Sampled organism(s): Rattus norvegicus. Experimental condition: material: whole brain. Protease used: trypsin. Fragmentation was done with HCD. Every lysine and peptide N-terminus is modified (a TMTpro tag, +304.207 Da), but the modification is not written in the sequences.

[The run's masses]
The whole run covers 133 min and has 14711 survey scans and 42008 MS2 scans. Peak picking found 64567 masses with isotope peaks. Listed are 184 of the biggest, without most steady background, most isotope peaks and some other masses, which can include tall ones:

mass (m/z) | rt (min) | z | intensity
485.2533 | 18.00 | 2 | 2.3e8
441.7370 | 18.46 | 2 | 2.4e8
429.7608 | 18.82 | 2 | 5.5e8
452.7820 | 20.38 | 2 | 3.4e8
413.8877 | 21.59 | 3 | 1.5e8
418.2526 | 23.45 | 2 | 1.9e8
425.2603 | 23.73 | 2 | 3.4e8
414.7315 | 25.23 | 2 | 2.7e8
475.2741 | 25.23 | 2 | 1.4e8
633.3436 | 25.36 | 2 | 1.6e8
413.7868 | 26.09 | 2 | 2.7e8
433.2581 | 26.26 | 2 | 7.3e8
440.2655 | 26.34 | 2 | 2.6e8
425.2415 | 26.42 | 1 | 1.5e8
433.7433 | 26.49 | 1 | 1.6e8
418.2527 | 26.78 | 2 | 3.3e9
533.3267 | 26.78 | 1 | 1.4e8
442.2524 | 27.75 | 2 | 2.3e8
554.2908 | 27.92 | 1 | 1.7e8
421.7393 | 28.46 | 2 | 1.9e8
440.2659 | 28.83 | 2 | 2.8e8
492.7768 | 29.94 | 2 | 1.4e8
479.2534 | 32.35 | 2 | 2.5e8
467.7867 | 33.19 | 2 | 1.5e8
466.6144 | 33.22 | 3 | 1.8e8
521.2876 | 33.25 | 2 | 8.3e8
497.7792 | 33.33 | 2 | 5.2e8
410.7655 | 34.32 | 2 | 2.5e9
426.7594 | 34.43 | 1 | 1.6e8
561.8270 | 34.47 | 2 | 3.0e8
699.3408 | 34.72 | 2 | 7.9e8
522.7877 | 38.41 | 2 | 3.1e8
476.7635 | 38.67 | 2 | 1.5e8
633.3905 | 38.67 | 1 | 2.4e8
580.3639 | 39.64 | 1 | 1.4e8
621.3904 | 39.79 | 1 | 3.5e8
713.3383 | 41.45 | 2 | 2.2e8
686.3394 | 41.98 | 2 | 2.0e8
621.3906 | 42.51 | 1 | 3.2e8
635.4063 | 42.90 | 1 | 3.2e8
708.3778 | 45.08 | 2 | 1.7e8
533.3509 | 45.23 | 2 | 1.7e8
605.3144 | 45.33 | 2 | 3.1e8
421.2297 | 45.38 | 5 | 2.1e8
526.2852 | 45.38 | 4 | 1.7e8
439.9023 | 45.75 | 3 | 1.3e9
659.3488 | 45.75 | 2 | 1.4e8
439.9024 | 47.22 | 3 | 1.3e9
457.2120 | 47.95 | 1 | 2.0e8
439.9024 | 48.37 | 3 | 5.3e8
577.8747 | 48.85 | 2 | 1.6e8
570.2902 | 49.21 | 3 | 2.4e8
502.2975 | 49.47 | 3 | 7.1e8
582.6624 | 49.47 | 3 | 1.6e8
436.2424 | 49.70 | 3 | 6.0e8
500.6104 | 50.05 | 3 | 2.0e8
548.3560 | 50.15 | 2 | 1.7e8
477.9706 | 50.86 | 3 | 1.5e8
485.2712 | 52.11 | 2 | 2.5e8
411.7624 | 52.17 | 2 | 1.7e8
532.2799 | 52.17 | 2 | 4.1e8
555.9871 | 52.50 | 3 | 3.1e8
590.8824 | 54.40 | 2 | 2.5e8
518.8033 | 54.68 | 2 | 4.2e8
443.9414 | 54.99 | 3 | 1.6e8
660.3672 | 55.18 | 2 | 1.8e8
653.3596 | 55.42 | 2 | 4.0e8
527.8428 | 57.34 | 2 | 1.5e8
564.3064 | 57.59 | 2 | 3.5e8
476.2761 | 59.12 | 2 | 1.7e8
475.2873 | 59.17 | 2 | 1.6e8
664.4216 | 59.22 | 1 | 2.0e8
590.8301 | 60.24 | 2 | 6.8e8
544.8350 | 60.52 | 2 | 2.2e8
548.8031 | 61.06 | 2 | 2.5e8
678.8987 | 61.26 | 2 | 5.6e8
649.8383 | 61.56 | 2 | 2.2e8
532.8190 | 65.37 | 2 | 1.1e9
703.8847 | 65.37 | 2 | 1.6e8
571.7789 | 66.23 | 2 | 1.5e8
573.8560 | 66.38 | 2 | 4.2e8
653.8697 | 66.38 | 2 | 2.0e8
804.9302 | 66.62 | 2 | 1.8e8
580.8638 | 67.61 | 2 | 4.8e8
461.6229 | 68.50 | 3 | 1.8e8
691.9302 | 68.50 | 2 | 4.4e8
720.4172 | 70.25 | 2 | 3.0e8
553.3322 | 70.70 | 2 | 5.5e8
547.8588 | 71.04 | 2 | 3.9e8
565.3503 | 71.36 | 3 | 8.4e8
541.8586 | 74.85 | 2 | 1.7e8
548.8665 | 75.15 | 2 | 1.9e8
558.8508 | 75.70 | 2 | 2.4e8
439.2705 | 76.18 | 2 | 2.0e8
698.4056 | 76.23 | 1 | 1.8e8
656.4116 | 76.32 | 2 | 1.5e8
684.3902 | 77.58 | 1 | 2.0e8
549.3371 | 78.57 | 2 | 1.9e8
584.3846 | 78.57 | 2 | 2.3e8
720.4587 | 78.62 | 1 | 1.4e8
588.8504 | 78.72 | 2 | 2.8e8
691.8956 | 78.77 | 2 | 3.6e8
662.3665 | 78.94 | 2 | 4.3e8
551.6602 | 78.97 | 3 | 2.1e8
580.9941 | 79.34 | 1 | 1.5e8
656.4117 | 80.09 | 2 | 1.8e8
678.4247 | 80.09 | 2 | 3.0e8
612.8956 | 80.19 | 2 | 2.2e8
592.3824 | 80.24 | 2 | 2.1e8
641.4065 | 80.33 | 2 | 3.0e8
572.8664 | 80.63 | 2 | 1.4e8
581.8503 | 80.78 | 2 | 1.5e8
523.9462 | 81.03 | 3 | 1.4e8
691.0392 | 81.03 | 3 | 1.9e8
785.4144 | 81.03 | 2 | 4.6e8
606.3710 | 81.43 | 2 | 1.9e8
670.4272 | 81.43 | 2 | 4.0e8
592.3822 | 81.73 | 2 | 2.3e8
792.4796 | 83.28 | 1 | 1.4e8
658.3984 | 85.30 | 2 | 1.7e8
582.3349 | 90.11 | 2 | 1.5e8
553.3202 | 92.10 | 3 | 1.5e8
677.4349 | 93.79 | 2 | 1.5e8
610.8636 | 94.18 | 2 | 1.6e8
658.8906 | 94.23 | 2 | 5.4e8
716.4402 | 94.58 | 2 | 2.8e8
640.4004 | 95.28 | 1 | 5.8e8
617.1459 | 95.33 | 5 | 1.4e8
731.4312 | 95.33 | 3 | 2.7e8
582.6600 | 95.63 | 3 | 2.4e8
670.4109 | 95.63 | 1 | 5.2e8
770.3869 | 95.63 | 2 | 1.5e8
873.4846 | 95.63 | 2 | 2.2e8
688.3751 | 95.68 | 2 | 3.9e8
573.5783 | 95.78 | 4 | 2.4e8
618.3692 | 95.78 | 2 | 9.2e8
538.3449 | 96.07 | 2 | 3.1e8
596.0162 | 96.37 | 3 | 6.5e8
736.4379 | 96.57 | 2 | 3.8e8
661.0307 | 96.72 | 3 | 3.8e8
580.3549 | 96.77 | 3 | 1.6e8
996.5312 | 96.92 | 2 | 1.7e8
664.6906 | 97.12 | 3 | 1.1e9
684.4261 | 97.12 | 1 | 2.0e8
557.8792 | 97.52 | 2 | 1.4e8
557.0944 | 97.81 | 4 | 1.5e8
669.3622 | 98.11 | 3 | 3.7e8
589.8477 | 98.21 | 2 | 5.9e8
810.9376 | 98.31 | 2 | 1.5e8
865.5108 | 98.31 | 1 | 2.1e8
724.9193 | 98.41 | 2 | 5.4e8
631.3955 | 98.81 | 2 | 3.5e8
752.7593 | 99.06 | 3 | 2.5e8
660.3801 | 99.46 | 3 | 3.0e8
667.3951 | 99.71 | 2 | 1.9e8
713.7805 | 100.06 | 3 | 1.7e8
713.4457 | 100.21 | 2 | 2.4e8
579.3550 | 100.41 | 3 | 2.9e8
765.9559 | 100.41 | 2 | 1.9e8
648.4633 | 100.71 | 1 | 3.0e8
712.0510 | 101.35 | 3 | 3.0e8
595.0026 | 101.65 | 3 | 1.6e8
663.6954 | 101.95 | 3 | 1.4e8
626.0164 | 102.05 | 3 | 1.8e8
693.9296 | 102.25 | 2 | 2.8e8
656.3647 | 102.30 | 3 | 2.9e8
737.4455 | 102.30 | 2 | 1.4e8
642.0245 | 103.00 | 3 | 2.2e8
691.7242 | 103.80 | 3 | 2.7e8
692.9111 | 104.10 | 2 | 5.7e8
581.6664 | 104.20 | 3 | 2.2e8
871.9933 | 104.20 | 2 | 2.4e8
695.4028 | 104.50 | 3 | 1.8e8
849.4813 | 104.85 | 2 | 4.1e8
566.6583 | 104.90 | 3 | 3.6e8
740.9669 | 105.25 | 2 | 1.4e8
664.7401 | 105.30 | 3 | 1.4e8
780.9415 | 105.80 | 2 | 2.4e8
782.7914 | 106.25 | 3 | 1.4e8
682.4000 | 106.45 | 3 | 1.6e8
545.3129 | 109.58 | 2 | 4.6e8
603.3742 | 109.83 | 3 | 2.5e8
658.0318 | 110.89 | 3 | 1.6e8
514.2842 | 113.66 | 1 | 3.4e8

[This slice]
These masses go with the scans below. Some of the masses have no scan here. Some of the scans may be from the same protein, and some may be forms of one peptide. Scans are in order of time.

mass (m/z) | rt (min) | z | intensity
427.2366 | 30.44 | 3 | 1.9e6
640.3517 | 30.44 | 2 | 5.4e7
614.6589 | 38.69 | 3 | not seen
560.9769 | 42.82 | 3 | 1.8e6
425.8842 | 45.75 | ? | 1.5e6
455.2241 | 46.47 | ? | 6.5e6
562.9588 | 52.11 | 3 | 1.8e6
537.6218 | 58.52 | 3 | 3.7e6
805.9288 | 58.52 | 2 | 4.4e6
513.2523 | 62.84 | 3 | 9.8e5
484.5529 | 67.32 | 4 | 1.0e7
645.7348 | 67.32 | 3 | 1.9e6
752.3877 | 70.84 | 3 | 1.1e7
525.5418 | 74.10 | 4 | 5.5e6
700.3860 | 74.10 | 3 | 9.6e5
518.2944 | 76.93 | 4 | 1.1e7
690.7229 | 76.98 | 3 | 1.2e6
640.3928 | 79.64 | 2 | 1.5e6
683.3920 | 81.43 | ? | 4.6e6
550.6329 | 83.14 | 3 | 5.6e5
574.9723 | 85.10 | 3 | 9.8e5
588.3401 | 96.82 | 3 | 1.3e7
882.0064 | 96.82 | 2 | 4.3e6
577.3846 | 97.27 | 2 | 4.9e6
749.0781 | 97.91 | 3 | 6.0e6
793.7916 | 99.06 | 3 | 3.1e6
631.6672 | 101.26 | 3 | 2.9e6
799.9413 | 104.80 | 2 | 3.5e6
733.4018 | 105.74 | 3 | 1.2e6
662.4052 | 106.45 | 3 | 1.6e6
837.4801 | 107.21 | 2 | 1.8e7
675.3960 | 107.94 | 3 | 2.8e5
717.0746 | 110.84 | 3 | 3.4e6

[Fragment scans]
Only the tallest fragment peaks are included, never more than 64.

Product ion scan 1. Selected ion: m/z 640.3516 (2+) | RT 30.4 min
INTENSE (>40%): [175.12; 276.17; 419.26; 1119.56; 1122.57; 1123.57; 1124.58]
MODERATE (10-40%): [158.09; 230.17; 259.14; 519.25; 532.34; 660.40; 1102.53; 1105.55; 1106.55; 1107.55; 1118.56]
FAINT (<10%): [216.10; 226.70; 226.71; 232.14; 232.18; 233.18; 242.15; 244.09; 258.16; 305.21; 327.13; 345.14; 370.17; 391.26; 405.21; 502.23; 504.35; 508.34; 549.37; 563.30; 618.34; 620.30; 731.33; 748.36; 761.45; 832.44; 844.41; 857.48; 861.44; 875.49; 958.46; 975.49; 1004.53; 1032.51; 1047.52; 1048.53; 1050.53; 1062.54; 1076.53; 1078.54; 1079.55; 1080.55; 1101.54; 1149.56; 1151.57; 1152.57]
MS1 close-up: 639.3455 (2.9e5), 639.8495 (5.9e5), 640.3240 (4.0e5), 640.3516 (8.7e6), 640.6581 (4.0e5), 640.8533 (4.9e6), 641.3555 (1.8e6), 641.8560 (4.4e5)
Sequence: NLQTNETR (prob. 99%)
Fragment ions:
ion	m/z
y2	276.17
y1	175.12
b1	419.26
b3	660.40
b2	532.34
y1-NH3	158.09
y2-NH3	259.14
y4	519.25
y7	861.44
y5	620.30
y6	748.36
a2	504.35
internal TN	216.10
a1	391.26
y4-NH3	502.23
y3	405.21
b5	875.49
internal TNE	345.14
b4	761.45
intact tag	305.21
internal TNE-H2O	327.13
y2-H2O	258.16
y6-NH3	731.33
internal NE	244.09
internal LQ	242.15
b6	1004.53
y7-NH3	844.41
b5-H2O	857.48

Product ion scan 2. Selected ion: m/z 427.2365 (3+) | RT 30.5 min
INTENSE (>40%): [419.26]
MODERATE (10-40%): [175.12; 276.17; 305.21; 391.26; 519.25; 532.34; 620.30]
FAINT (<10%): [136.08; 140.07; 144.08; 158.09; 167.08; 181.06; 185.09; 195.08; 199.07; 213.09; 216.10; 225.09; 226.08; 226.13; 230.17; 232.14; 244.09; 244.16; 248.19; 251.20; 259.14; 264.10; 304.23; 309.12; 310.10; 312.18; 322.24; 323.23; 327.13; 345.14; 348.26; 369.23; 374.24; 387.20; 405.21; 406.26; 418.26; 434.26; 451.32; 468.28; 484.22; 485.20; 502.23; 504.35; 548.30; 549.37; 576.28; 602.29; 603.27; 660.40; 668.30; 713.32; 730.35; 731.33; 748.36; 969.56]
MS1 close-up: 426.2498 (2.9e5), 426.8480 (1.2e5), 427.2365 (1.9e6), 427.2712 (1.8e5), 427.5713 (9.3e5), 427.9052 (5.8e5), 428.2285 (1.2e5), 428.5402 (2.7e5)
Same neutral mass as scan 1, at another charge and at about the same time. Shared peaks include scan 1's b2, b3, y1, y2, y3, y4, y5 and y6.
Sequence: NLQTNETR (prob. 99%)
Fragment ions:
ion	m/z
b1	419.26
y1	175.12
y2	276.17
y5	620.30
intact tag	305.21
a1	391.26
b2	532.34
y4	519.25
y1-NH3	158.09
a2	504.35
y6-NH3	731.33
y2-NH3	259.14
internal TN	216.10
y3	405.21
y4-NH3	502.23
y3-H2O	387.20
internal NE	244.09
y5-NH3	603.27
b3	660.40
internal TNE	345.14
y5-H2O	602.29
y6-H2O	730.35
y6	748.36
internal NE-H2O	226.08
internal TNE-H2O	327.13

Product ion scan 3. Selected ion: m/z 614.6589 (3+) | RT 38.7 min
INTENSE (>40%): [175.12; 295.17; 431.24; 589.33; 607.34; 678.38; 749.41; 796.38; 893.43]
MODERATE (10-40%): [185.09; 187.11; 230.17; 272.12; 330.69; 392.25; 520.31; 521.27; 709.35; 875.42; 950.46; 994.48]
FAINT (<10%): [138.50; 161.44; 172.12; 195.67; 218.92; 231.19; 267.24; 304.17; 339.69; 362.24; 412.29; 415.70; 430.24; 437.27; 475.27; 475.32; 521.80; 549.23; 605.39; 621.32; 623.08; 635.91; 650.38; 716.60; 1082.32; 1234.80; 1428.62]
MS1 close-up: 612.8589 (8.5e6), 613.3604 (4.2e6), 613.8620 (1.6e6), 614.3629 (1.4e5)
Sequence: SQSAAVTPSSTTSSAR (prob. 99%)
Fragment ions:
ion	m/z
b5	749.41
y9	893.43
b3	607.34
b4	678.38
y1	175.12
b3-H2O	589.33
y8	796.38
b2	520.31
y5	521.27
b1	392.25
y7	709.35
y9-H2O	875.42
y10	994.48
internal PSS	272.12
internal PS	185.09
a4	650.38

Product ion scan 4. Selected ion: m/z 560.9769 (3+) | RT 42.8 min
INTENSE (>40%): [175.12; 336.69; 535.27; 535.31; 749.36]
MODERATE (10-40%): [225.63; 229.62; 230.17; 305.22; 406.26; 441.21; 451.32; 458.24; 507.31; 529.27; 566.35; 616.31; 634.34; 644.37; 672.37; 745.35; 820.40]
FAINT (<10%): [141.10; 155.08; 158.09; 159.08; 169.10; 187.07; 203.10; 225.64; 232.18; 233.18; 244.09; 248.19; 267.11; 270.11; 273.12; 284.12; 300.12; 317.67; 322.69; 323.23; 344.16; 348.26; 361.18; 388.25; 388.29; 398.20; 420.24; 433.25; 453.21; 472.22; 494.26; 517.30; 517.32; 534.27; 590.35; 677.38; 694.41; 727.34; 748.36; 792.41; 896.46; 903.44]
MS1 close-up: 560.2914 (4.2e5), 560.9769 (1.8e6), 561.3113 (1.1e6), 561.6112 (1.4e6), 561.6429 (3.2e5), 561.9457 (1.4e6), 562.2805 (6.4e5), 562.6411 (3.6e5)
Sequence: TEHLSDQDK (prob. 99%)
Fragment ions:
ion	m/z
b2	535.31
b3^2	336.69
y1	451.32
b3	672.37
b1	406.26
intact tag	305.22
a2	507.31
y2	566.35
a3	644.37
y3-NH3	677.38
y5	896.46
b2-H2O	517.30
b6^2	494.26
y3	694.41
internal HLSD	453.21
y4-NH3	792.41

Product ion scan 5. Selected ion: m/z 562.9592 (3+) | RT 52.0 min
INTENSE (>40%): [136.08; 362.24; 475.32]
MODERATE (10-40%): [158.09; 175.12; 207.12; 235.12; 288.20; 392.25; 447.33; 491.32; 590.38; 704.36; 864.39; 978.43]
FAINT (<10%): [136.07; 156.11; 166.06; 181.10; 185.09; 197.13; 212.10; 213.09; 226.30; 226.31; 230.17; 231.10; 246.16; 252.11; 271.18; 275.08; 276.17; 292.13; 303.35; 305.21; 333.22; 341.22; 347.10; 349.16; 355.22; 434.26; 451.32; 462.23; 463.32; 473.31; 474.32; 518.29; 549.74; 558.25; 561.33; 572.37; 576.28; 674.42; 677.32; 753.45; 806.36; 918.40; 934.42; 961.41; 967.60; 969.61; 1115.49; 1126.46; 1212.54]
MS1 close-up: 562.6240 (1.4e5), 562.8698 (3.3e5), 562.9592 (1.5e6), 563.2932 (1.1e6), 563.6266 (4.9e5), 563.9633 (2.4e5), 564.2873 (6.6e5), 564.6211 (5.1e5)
Sequence: SVVYQETNGETR (prob. 99%)
Fragment ions:
ion	m/z
imm. Y	136.08
y1	175.12
b3	590.38
b2	491.32
b1	392.25
y1-NH3	158.09
y2	276.17
y6	677.32
b2-H2O	473.31
y7	806.36
intact tag	305.21
a2	463.32
b4	753.45
y5	576.28
b3-H2O	572.37
y4	462.23
y8	934.42

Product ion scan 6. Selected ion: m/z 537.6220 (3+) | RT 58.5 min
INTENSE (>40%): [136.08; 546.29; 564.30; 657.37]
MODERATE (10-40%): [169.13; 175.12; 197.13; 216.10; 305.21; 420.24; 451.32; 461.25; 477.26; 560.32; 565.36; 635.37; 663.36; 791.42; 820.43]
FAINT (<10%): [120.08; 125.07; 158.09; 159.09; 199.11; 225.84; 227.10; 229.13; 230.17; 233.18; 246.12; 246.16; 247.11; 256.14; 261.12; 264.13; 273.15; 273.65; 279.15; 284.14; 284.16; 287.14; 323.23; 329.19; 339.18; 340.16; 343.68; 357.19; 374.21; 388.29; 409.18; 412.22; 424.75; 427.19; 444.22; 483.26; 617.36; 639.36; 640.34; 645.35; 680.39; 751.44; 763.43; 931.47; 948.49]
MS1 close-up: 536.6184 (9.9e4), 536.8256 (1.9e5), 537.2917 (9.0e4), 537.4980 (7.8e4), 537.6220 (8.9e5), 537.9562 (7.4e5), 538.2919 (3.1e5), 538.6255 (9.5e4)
Sequence: DGSVQYPVSQAR (prob. 99%)
Fragment ions:
ion	m/z
b3	564.30
y6	657.37
imm. Y	136.08
b3-H2O	546.29
y4	461.25
b4	663.36
internal PV-CO	169.13
b5	791.42
y1	175.12
y5	560.32
y7	820.43
a4	635.37
b1	420.24
b2	477.26
internal PV	197.13
intact tag	305.21
internal SQ	216.10
y2-NH3	229.13
y1-NH3	158.09
y6-NH3	640.34
a5	763.43
y6^2	329.19
y4-NH3	444.22
b4-H2O	645.35
y2	246.16
internal PVSQ	412.22
internal PVS	284.16
internal SQA	287.14
y6-H2O	639.36
y8	948.49
y3	374.21
internal YP	261.12
y3-NH3	357.19
y8-NH3	931.47
internal PVSQA	483.26

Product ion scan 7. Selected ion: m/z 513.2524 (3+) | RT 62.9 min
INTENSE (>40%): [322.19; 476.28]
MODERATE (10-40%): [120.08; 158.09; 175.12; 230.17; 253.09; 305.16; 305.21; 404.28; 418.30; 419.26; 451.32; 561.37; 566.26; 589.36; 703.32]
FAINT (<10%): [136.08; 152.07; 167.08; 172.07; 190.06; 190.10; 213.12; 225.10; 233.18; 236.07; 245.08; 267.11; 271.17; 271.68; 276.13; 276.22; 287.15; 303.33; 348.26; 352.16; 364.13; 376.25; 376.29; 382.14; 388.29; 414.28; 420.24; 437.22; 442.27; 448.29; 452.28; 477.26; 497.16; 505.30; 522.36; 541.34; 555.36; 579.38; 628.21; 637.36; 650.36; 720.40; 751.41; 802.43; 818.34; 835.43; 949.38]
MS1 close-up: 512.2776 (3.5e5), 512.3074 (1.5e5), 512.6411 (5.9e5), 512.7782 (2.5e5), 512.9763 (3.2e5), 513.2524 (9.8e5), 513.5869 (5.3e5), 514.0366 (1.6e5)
Sequence: NGLMDHEDFR (prob. 99%)
Fragment ions:
ion	m/z
y2	322.19
b2	476.28
y1	175.12
y5	703.32
b3	589.36
b1	419.26
intact tag	305.21
imm. F	120.08
a3	561.37
internal DH	253.09
y1-NH3	158.09
y4	566.26
y2-NH3	305.16
b5	835.43
y6	818.34
internal DHE	382.14
y5^2	352.16
y7	949.38
internal HE	267.11
y3	437.22
internal DHED	497.16
internal DH-CO	225.10
internal DHE-H2O	364.13
a2	448.29
internal ED	245.08
b4	720.40

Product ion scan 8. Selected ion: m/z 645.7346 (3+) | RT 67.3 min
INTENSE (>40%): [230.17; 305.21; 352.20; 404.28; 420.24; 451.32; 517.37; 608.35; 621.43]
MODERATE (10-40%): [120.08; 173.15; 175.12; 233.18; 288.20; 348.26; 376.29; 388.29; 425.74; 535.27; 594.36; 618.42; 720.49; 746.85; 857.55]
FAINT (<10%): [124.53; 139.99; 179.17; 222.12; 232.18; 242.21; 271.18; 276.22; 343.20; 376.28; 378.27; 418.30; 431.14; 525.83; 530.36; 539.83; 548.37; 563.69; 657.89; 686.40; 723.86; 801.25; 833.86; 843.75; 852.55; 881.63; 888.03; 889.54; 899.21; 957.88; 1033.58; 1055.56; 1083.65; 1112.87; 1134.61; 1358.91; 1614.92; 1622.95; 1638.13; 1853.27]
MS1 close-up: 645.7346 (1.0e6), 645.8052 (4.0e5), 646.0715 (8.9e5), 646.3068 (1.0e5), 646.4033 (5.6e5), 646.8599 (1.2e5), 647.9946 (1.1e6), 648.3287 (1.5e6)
Sequence: DKPEHVGLK (prob. 99%)
Fragment ions:
ion	m/z
intact tag	305.21
y3	621.43
y1	451.32
b1	420.24
b5^2	608.35
y4	720.49
y5	857.55
b4^2	539.83
b7^2	686.40
b2	852.55
y7	1083.65
b6^2	657.89

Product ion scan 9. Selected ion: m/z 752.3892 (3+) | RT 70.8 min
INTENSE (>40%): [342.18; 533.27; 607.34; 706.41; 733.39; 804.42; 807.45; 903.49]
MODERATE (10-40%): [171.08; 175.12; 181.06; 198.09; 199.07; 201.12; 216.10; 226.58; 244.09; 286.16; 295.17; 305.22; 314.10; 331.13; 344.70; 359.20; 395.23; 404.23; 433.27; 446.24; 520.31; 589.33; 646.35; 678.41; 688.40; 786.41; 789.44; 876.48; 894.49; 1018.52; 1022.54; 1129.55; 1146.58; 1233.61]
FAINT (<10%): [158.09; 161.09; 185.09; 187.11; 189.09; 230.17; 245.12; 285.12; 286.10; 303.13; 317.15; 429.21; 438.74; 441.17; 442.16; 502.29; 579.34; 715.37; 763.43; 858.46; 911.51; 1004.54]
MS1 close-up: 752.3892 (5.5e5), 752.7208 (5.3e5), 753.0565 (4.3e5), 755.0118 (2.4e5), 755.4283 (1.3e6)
Sequence: QSSVTSQSQDVASLSSPSR (prob. 99%)
Fragment ions:
ion	m/z
y8	804.42
b3	607.34
b4	706.41
y7	733.39
y5	533.27
b5	807.45
y9	903.49
y3-NH3	342.18
internal SQ	216.10
b3-H2O	589.33
b1	433.27
y4	446.24
y10	1018.52
y3	359.20
y1	175.12
b2	520.31
internal SQD	331.13
y12	1233.61
b4-H2O	688.40
a4	678.41
b6	894.49
y6	646.35
b6-H2O	876.48
internal TS-H2O	171.08
b5-H2O	789.44
internal QD	244.09
b7	1022.54
internal SQ-H2O	198.09
y11	1146.58
intact tag	305.22
internal VT	201.12
y8-H2O	786.41
y11-NH3	1129.55
y4-NH3	429.21
b7-H2O	1004.54
a3	579.34
internal TS	189.09
internal SQS	303.13
internal TS-CO	161.09
internal SP	185.09
internal SQS-H2O	285.12
y1-NH3	158.09
y7-H2O	715.37
b2-H2O	502.29
internal SV	187.11
internal TSQ	317.15
y2-NH3	245.12

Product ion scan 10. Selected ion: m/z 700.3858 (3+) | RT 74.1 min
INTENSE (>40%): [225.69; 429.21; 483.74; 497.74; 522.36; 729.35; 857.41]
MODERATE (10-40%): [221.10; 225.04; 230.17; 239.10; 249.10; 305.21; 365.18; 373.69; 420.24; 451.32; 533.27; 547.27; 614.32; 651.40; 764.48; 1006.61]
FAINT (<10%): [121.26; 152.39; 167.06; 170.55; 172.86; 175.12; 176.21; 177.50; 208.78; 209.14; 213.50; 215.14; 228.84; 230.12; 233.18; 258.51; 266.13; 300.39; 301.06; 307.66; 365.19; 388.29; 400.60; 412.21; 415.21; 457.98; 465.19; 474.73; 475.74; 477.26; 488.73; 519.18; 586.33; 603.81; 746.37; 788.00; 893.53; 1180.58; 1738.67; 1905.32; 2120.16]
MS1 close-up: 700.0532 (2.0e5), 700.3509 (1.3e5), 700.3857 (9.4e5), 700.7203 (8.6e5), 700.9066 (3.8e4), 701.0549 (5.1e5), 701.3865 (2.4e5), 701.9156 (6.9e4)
Sequence: DGHDQHVLELEAK (prob. 99%)
Fragment ions:
ion	m/z
b5	857.41
b4	729.35
b6^2	497.74
y2	522.36
b5^2	429.21
b4^2	365.18
y1	451.32
b7^2	547.27
y6	1006.61
y3	651.40
intact tag	305.21
y4	764.48
b1	420.24
b3	614.32
b6-H2O^2	488.73
b8^2	603.81
internal QH	266.13
y5	893.53
b2	477.26
b3^2	307.66
a3	586.33
internal QHV	365.19

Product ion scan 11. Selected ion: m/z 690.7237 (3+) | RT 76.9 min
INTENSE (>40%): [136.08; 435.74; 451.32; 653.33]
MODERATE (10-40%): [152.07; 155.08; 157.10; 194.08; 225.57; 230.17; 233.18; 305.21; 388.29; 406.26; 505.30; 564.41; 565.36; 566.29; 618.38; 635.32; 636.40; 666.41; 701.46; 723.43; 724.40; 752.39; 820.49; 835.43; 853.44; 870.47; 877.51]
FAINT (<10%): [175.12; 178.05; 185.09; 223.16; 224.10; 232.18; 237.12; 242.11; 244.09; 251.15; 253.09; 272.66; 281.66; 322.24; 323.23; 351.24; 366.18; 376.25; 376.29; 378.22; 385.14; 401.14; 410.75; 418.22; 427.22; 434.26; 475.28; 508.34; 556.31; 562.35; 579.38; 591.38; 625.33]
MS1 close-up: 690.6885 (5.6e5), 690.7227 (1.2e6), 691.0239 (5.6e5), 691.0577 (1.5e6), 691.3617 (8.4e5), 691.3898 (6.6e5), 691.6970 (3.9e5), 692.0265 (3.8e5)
Sequence: AEIHDLQEEHIK (prob. 99%)
Fragment ions:
ion	m/z
y1	451.32
b5^2	435.74
intact tag	305.21
b2	505.30
b3	618.38
y2	564.41
b5	870.47
y3	701.46
b4^2	378.22
b1	376.25
b7^2	556.31
internal IHD	366.18
y3^2	351.24

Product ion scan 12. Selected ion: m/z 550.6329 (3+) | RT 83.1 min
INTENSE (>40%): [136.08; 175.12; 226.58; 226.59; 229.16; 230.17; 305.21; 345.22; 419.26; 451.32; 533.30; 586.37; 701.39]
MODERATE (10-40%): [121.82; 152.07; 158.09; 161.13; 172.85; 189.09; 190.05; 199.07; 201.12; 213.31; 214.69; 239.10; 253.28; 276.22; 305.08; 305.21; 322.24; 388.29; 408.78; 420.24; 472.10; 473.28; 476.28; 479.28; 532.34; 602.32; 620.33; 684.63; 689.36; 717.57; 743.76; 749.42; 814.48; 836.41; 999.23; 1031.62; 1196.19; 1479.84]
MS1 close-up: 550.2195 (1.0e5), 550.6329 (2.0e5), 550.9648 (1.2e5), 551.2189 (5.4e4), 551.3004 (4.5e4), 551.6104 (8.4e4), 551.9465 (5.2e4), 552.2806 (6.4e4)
Sequence: NGGSSELDLQGIR (prob. 99%)
Fragment ions:
ion	m/z
y1	175.12
intact tag	305.21
y6	701.39
y5	586.37
b1	419.26
y3	345.22
b3	533.30
b4	620.33
b6	836.41
b5-H2O	689.36
b4-H2O	602.32
y4	473.28
b2	476.28
y7	814.48
y1-NH3	158.09

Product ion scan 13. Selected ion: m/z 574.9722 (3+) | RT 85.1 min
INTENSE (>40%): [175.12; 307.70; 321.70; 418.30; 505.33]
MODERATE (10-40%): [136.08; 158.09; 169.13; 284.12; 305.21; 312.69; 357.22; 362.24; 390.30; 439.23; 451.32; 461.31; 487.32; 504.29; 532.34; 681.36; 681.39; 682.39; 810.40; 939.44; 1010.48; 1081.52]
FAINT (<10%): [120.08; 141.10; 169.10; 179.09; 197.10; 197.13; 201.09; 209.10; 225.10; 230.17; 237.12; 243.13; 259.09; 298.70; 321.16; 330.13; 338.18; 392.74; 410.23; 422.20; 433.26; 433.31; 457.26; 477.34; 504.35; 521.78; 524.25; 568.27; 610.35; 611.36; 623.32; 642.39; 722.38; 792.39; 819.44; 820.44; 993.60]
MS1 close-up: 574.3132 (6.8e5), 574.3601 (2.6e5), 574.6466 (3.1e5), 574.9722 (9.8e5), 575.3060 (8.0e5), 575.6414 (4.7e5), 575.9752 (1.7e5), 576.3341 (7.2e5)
Sequence: ISHAAEELETYR (prob. 99%)
Fragment ions:
ion	m/z
b2	505.33
b3^2	321.70
y1	175.12
b1	418.30
y8	1010.48
b2-H2O	487.32
imm. Y	136.08
b4^2	357.22
b3-H2O^2	312.69
y9	1081.52
intact tag	305.21
y6	810.40
y7	939.44
y5	681.36
y3	439.23
a1	390.30
y1-NH3	158.09
y4	568.27
b5^2	392.74
y2-NH3	321.16
internal SH-CO	197.10
internal AE	201.09
internal AEE	330.13
internal SH	225.10
y2	338.18
internal EL	243.13
b3	642.39
a2	477.34
internal EE	259.09
b6^2	457.26
y3-NH3	422.20
y6-H2O	792.39
internal HA	209.10
b7^2	521.78

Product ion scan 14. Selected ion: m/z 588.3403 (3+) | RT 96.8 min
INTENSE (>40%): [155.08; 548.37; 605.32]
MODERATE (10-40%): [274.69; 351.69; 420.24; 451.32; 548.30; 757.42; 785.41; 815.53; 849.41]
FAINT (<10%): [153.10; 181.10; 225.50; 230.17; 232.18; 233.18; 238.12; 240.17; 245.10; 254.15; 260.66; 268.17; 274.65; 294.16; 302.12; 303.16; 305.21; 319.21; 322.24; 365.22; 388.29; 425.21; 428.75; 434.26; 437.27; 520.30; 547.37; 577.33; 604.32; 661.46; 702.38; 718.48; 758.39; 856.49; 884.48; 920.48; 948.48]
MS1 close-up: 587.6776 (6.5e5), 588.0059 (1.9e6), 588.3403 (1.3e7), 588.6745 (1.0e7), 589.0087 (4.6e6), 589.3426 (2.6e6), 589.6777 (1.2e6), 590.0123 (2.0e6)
Sequence: DQGPM[+15.9949]VPGLPK (prob. 99%)
Fragment ions:
ion	m/z
b3	605.32
y2	548.37
internal GP	155.08
y1	451.32
b1	420.24
b5	849.41
b2	548.30
y2^2	274.69
b5-CH4SO	785.41
y5	815.53
intact tag	305.21
internal PGL	268.17
internal PM[+15.9949]	245.10
b4	702.38
y4	718.48
b6	948.48
a2	520.30
y3	661.46
b6-CH4SO	884.48
a6	920.48
internal VPG	254.15
a3	577.33
internal GPM[+15.9949]	302.12
internal PGLP	365.22

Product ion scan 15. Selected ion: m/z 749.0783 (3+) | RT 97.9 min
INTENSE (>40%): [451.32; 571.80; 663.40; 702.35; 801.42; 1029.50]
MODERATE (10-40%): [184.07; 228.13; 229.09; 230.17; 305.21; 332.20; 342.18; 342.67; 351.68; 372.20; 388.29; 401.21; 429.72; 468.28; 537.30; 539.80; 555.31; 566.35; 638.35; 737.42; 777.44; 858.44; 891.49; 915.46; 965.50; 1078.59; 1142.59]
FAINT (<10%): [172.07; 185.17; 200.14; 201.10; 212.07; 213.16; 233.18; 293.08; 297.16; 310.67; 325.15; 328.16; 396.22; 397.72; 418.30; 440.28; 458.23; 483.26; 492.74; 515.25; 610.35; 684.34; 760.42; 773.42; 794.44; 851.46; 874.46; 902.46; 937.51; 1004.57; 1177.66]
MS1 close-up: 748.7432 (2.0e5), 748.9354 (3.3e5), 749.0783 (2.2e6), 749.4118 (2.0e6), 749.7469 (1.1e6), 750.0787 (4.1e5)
Sequence: YSM[+15.9949]VGGNLVINNPDK (prob. 99%)
Fragment ions:
ion	m/z
y3	663.40
b3	702.35
y1	451.32
b7	1029.50
b4	801.42
b1	468.28
b7-CH4SO	965.50
internal NN	229.09
y2	566.35
intact tag	305.21
b2	555.31
b6	915.46
b3-CH4SO	638.35
y3^2	332.20
b4-CH4SO	737.42
b5	858.44
b2-H2O	537.30
y5	891.49
y4	777.44
internal NL	228.13
b8-CH4SO	1078.59
internal INN	342.18
b8	1142.59
internal VGGN	328.16
internal LV-CO	185.17
b5-CH4SO	794.44
a1	440.28
a4	773.42
b6-CH4SO	851.46
internal NN-CO	201.10
b3-H2O	684.34
y6	1004.57
internal GN	172.07
internal NL-CO	200.14
y5-NH3	874.46
b9-CH4SO	1177.66
internal LV	213.16
y4-NH3	760.42

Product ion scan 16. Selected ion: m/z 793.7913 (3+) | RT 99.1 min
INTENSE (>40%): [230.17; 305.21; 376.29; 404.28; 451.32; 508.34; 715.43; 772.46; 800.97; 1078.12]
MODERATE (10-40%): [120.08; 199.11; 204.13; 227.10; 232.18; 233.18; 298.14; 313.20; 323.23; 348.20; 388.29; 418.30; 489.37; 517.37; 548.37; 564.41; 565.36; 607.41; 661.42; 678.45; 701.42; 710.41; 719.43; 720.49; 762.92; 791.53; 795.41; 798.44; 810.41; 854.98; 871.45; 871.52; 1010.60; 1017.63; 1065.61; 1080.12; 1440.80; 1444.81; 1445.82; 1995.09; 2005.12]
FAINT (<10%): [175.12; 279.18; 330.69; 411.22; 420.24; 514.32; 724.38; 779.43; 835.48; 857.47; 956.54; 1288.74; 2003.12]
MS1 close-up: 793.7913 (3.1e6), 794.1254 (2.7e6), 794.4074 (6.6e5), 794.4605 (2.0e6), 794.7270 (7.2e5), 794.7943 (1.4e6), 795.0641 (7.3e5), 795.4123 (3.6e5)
Sequence: VLM[+15.9949]DGVRPSSPEALVGK (prob. 99%)
Fragment ions:
ion	m/z
y2	508.34
b1	404.28
a1	376.29
y13^2	800.97
intact tag	305.21
y1	451.32
y12^2	772.46
b4-CH4SO	715.43
y3	607.41
b2	517.37
internal PE	227.10
y5	791.53
internal PEA	298.14
y4	720.49
internal PE-CO	199.11
y7	1017.63
a2	489.37
internal GVR	313.20
b6-CH4SO	871.52
y10	1288.74
b4	779.43
internal PEAL	411.22

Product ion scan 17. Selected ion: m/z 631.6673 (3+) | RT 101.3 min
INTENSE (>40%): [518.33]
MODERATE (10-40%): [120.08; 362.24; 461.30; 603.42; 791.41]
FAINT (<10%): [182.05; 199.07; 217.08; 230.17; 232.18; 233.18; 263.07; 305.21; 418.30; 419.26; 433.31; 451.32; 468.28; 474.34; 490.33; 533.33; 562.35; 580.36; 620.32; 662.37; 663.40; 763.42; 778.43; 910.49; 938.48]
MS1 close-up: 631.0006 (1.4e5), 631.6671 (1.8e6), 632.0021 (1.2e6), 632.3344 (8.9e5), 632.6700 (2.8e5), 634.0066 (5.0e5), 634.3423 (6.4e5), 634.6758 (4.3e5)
Sequence: LDEEFLDM[+15.9949]EK (prob. 99%)
Fragment ions:
ion	m/z
imm. F	120.08
b4	791.41
y1-H2O	433.31
y1	451.32
intact tag	305.21
b3	662.37
b2	533.33
y2	580.36
b5	938.48
b1	418.30
a4	763.42
y4-CH4SO	778.43
a5	910.49
y2-H2O	562.35
y3-CH4SO	663.40

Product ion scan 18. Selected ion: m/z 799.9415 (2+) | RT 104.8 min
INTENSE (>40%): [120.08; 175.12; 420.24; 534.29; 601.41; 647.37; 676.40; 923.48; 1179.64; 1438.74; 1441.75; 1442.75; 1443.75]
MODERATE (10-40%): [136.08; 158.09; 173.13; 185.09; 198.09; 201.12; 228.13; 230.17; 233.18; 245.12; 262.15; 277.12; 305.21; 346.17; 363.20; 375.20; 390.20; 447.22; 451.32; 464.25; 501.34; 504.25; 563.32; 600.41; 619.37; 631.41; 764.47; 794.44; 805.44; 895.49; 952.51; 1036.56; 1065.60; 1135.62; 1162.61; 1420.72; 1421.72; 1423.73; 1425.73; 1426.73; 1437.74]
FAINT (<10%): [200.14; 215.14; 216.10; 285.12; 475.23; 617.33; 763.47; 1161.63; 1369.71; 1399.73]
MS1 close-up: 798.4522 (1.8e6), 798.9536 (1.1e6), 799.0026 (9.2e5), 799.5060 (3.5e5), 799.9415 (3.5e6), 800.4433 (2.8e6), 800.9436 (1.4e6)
Sequence: DNLFEIVTTSR (prob. 99%)
Fragment ions:
ion	m/z
y10	1179.64
y1	175.12
b5	923.48
b3	647.37
y6	676.40
imm. F	120.08
b1	420.24
b2	534.29
b4	794.44
internal FE	277.12
y2	262.15
y1-NH3	158.09
y5	563.32
y4	464.25
y8	952.51
y2-NH3	245.12
internal NLFE	504.25
a3	619.37
b6	1036.56
internal LFE	390.20
intact tag	305.21
y3	363.20
y10-NH3	1162.61
y9	1065.60
y7	805.44
y3-NH3	346.17
internal NLF	375.20
y4-NH3	447.22
internal NL	228.13
internal VT-CO	173.13
a5	895.49
internal VT	201.12
y10-H2O	1161.63
internal NL-CO	200.14

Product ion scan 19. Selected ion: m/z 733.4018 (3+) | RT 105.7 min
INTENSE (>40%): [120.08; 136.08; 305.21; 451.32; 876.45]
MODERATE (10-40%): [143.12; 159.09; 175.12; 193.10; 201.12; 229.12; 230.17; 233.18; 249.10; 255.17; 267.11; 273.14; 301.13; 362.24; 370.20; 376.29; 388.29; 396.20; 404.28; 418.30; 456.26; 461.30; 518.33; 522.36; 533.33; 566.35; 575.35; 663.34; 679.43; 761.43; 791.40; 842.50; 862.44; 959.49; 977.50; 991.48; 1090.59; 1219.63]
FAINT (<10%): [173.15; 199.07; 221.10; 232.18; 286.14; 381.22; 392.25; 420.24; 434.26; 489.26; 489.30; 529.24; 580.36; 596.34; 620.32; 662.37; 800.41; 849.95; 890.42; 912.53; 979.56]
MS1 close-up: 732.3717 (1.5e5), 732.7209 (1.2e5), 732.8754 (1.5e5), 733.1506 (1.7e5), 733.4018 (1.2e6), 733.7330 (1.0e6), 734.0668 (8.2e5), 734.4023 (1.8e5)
Sequence: VGGGWDTLEHYLDK (prob. 99%)
Fragment ions:
ion	m/z
y1	451.32
imm. Y	136.08
intact tag	305.21
b6	876.45
y3	679.43
y2	566.35
imm. W	159.09
b1	404.28
b4	575.35
b7	977.50
y4	842.50
b9	1219.63
internal LD	229.12
internal LD-CO	201.12
internal HY-CO	273.14
internal HY	301.13
internal EH	267.11
b5	761.43
a1	376.29
b8	1090.59
b2	461.30
internal EH-H2O	249.10
b7-H2O	959.49
b3	518.33
y5	979.56
internal HYLD	529.24

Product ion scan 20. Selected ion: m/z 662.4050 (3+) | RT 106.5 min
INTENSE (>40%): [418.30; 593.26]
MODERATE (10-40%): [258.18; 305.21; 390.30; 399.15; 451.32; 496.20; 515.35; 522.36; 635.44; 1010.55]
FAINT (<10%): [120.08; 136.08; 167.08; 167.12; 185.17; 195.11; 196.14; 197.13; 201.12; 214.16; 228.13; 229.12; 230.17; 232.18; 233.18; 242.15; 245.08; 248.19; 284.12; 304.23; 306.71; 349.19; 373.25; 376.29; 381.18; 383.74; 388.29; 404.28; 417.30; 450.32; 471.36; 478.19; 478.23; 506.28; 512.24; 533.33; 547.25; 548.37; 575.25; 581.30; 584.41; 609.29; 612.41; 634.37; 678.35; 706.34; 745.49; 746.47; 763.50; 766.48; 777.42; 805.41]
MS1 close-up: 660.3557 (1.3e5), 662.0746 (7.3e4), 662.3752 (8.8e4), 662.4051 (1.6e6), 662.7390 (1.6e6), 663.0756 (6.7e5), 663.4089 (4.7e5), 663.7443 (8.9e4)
Sequence: LPPPGEDLVQLAK (prob. 99%)
Fragment ions:
ion	m/z
b1	418.30
internal PPPGED	593.26
y2	522.36
y1	451.32
internal PPGED	496.20
b2	515.35
b7	1010.55
internal PGED	399.15
y3	635.44
intact tag	305.21
a1	390.30
internal PPPGE	478.23
y4	763.50
internal VQ	228.13
y4-NH3	746.47
internal PPGE	381.18
internal PPPG	349.19
internal QL-CO	214.16
internal DL-CO	201.12
internal PGE	284.12
internal PP	195.11
a3	584.41
b5	766.48
y4-H2O	745.49
internal QL	242.15
b3	612.41
internal PPGEDL	609.29
internal DL	229.12
internal ED	245.08
internal PP-CO	167.12
internal PGEDL	512.24

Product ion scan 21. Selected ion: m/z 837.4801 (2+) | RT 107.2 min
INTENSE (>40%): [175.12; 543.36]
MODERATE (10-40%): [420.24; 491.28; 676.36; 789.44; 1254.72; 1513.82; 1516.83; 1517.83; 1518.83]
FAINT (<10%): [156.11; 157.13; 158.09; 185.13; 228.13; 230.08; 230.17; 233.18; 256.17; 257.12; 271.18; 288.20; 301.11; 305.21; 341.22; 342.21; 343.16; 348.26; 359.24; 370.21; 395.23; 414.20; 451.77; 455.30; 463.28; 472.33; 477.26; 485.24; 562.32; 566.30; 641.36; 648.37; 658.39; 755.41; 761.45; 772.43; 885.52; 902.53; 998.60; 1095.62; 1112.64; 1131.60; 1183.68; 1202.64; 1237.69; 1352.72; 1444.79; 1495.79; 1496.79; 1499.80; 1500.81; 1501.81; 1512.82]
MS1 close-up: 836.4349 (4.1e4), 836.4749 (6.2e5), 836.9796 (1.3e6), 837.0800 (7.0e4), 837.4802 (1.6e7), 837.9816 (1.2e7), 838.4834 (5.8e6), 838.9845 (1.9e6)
Sequence: DAANLLNDALAIR (prob. 99%)
Fragment ions:
ion	m/z
y5	543.36
y1	175.12
y12	1254.72
b4	676.36
b1	420.24
b5	789.44
b2	491.28
y3-NH3	342.21
y2-NH3	271.18
b3	562.32
internal AL	185.13
internal ALA	256.17
y6	658.39
b6	902.53
y3	359.24
y1-NH3	158.09
y8	885.52
y11	1183.68
internal AL-CO	157.13
y9	998.60
internal LNDA	414.20
y7	772.43
y4	472.33
b8	1131.60
y2	288.20
y7-NH3	755.41
internal NDA	301.11
y10	1112.64
internal ND	230.08
internal LND	343.16
internal AANL	370.21
y10-NH3	1095.62
a5	761.45
b9	1202.64
intact tag	305.21
a4	648.37
internal NL	228.13
y4-NH3	455.30
y6-NH3	641.36
internal AAN	257.12
y12-NH3	1237.69
a2	463.28
internal NLL	341.22

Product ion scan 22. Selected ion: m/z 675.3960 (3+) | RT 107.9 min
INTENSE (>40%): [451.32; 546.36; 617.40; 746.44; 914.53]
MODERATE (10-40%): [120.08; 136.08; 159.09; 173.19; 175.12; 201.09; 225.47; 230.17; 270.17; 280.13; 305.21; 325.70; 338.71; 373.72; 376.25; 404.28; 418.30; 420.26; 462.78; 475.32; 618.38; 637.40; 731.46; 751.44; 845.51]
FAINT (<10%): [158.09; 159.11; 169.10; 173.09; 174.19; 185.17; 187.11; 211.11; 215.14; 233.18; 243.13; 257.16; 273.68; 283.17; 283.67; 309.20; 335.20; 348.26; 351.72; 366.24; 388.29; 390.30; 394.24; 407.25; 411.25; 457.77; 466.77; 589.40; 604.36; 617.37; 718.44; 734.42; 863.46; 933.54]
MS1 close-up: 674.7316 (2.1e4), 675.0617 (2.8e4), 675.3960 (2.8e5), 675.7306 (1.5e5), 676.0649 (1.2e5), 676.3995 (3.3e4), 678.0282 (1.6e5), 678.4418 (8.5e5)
Sequence: AVAAEVSVLENWK (prob. 99%)
Fragment ions:
ion	m/z
b5	746.44
b4	617.40
y1	451.32
b3	546.36
b7-H2O	914.53
b2	475.32
b1	376.25
y2	637.40
intact tag	305.21
y3	751.44
internal AE	201.09
imm. W	159.09
b6	845.51
internal LE	243.13
internal VS-H2O	169.10
internal VS	187.11
internal VS-CO	159.11
a5	718.44
internal AE-CO	173.09
internal LE-CO	215.14
a1	348.26
y3-NH3	734.42
a4	589.40
y4-NH3	863.46

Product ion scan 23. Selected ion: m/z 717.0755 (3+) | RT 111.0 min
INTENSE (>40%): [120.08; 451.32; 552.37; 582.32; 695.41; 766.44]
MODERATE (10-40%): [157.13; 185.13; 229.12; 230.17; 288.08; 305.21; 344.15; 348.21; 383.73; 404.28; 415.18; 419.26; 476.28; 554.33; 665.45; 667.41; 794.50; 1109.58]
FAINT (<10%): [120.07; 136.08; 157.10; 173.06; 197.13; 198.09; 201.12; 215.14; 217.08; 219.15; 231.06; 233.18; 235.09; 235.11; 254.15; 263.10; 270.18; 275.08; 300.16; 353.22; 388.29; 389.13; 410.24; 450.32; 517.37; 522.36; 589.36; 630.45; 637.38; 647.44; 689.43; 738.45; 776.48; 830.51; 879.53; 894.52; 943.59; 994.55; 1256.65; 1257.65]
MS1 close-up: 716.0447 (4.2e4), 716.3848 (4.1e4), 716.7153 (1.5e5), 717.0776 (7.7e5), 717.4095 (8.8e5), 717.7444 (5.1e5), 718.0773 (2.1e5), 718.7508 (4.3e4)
Sequence: NYIALDDFVELTK (prob. 99%)
Fragment ions:
ion	m/z
imm. F	120.08
b4	766.44
b2	582.32
b3	695.41
y1	451.32
y2	552.37
b7	1109.58
b1	419.26
internal LD	229.12
y3	665.45
y4	794.50
internal LDD	344.15
intact tag	305.21
a2	554.33
internal IA	185.13
internal IA-CO	157.13
internal ALDD	415.18
a3	667.41
internal ALD	300.16
b5	879.53
internal LD-CO	201.12
imm. Y	136.08
internal LT	215.14
b6	994.55
internal DF	263.10
internal DF-CO	235.11
y4-H2O	776.48
internal LT-H2O	197.13
internal DD	231.06
b8 isotope	1257.65
y3-H2O	647.44
b8	1256.65
a4	738.45

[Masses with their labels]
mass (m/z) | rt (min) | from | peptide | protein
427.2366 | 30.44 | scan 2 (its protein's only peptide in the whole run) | NLQTNETR | Ptprn2 (rests on one peptide)
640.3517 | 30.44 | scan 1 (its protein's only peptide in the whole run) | NLQTNETR | Ptprn2 (rests on one peptide)
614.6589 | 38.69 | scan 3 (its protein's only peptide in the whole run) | SQSAAVTPSSTTSSAR | Adrm1 (rests on one peptide)
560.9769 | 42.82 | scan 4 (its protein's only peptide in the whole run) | TEHLSDQDK | Ankrd13d (rests on one peptide)
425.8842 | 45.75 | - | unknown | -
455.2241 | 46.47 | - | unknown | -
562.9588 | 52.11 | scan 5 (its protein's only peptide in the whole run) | SVVYQETNGETR | Prpsap1 (rests on one peptide)
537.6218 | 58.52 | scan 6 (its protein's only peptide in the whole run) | DGSVQYPVSQAR | Hapln4 (rests on one peptide)
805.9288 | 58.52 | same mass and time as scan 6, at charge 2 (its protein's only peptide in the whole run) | DGSVQYPVSQAR | Hapln4 (rests on one peptide)
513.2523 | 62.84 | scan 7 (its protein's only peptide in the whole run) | NGLMDHEDFR | Actn2 (rests on one peptide)
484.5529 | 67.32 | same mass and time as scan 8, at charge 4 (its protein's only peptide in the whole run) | DKPEHVGLK | Isca1 (rests on one peptide)
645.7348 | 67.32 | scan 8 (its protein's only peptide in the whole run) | DKPEHVGLK | Isca1 (rests on one peptide)
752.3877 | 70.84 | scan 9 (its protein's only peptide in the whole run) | QSSVTSQSQDVASLSSPSR | Atp2b2 (rests on one peptide)
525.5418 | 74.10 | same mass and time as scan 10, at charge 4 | DGHDQHVLELEAK | Clip1
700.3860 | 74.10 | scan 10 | DGHDQHVLELEAK | Clip1
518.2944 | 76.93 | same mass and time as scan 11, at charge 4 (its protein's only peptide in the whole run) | AEIHDLQEEHIK | Kif3b (rests on one peptide)
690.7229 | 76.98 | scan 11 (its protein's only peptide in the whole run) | AEIHDLQEEHIK | Kif3b (rests on one peptide)
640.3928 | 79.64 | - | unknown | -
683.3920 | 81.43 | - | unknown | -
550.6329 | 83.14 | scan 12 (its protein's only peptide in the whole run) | NGGSSELDLQGIR | Cnpy2 (rests on one peptide)
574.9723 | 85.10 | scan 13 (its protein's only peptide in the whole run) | ISHAAEELETYR | Mia2 (rests on one peptide)
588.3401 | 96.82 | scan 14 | DQGPM[+15.9949]VPGLPK | Map6
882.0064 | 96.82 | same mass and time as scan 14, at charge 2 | DQGPM[+15.9949]VPGLPK | Map6
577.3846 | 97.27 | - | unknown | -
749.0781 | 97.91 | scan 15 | YSM[+15.9949]VGGNLVINNPDK | Cntn1
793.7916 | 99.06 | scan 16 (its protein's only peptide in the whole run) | VLM[+15.9949]DGVRPSSPEALVGK | C3 (rests on one peptide)
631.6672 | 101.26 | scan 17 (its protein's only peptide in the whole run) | LDEEFLDM[+15.9949]EK | Sh3gl3 (rests on one peptide)
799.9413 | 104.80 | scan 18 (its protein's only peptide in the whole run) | DNLFEIVTTSR | Plekha1 (rests on one peptide)
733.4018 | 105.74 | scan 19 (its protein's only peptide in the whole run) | VGGGWDTLEHYLDK | Gas2l1 (rests on one peptide)
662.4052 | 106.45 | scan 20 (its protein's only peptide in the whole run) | LPPPGEDLVQLAK | Ift140 (rests on one peptide)
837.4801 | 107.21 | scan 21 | DAANLLNDALAIR | Klc1
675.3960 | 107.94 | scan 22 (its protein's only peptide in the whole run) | AVAAEVSVLENWK | Ttc3 (rests on one peptide)
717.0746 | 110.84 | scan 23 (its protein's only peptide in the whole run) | NYIALDDFVELTK | Wfs1 (rests on one peptide)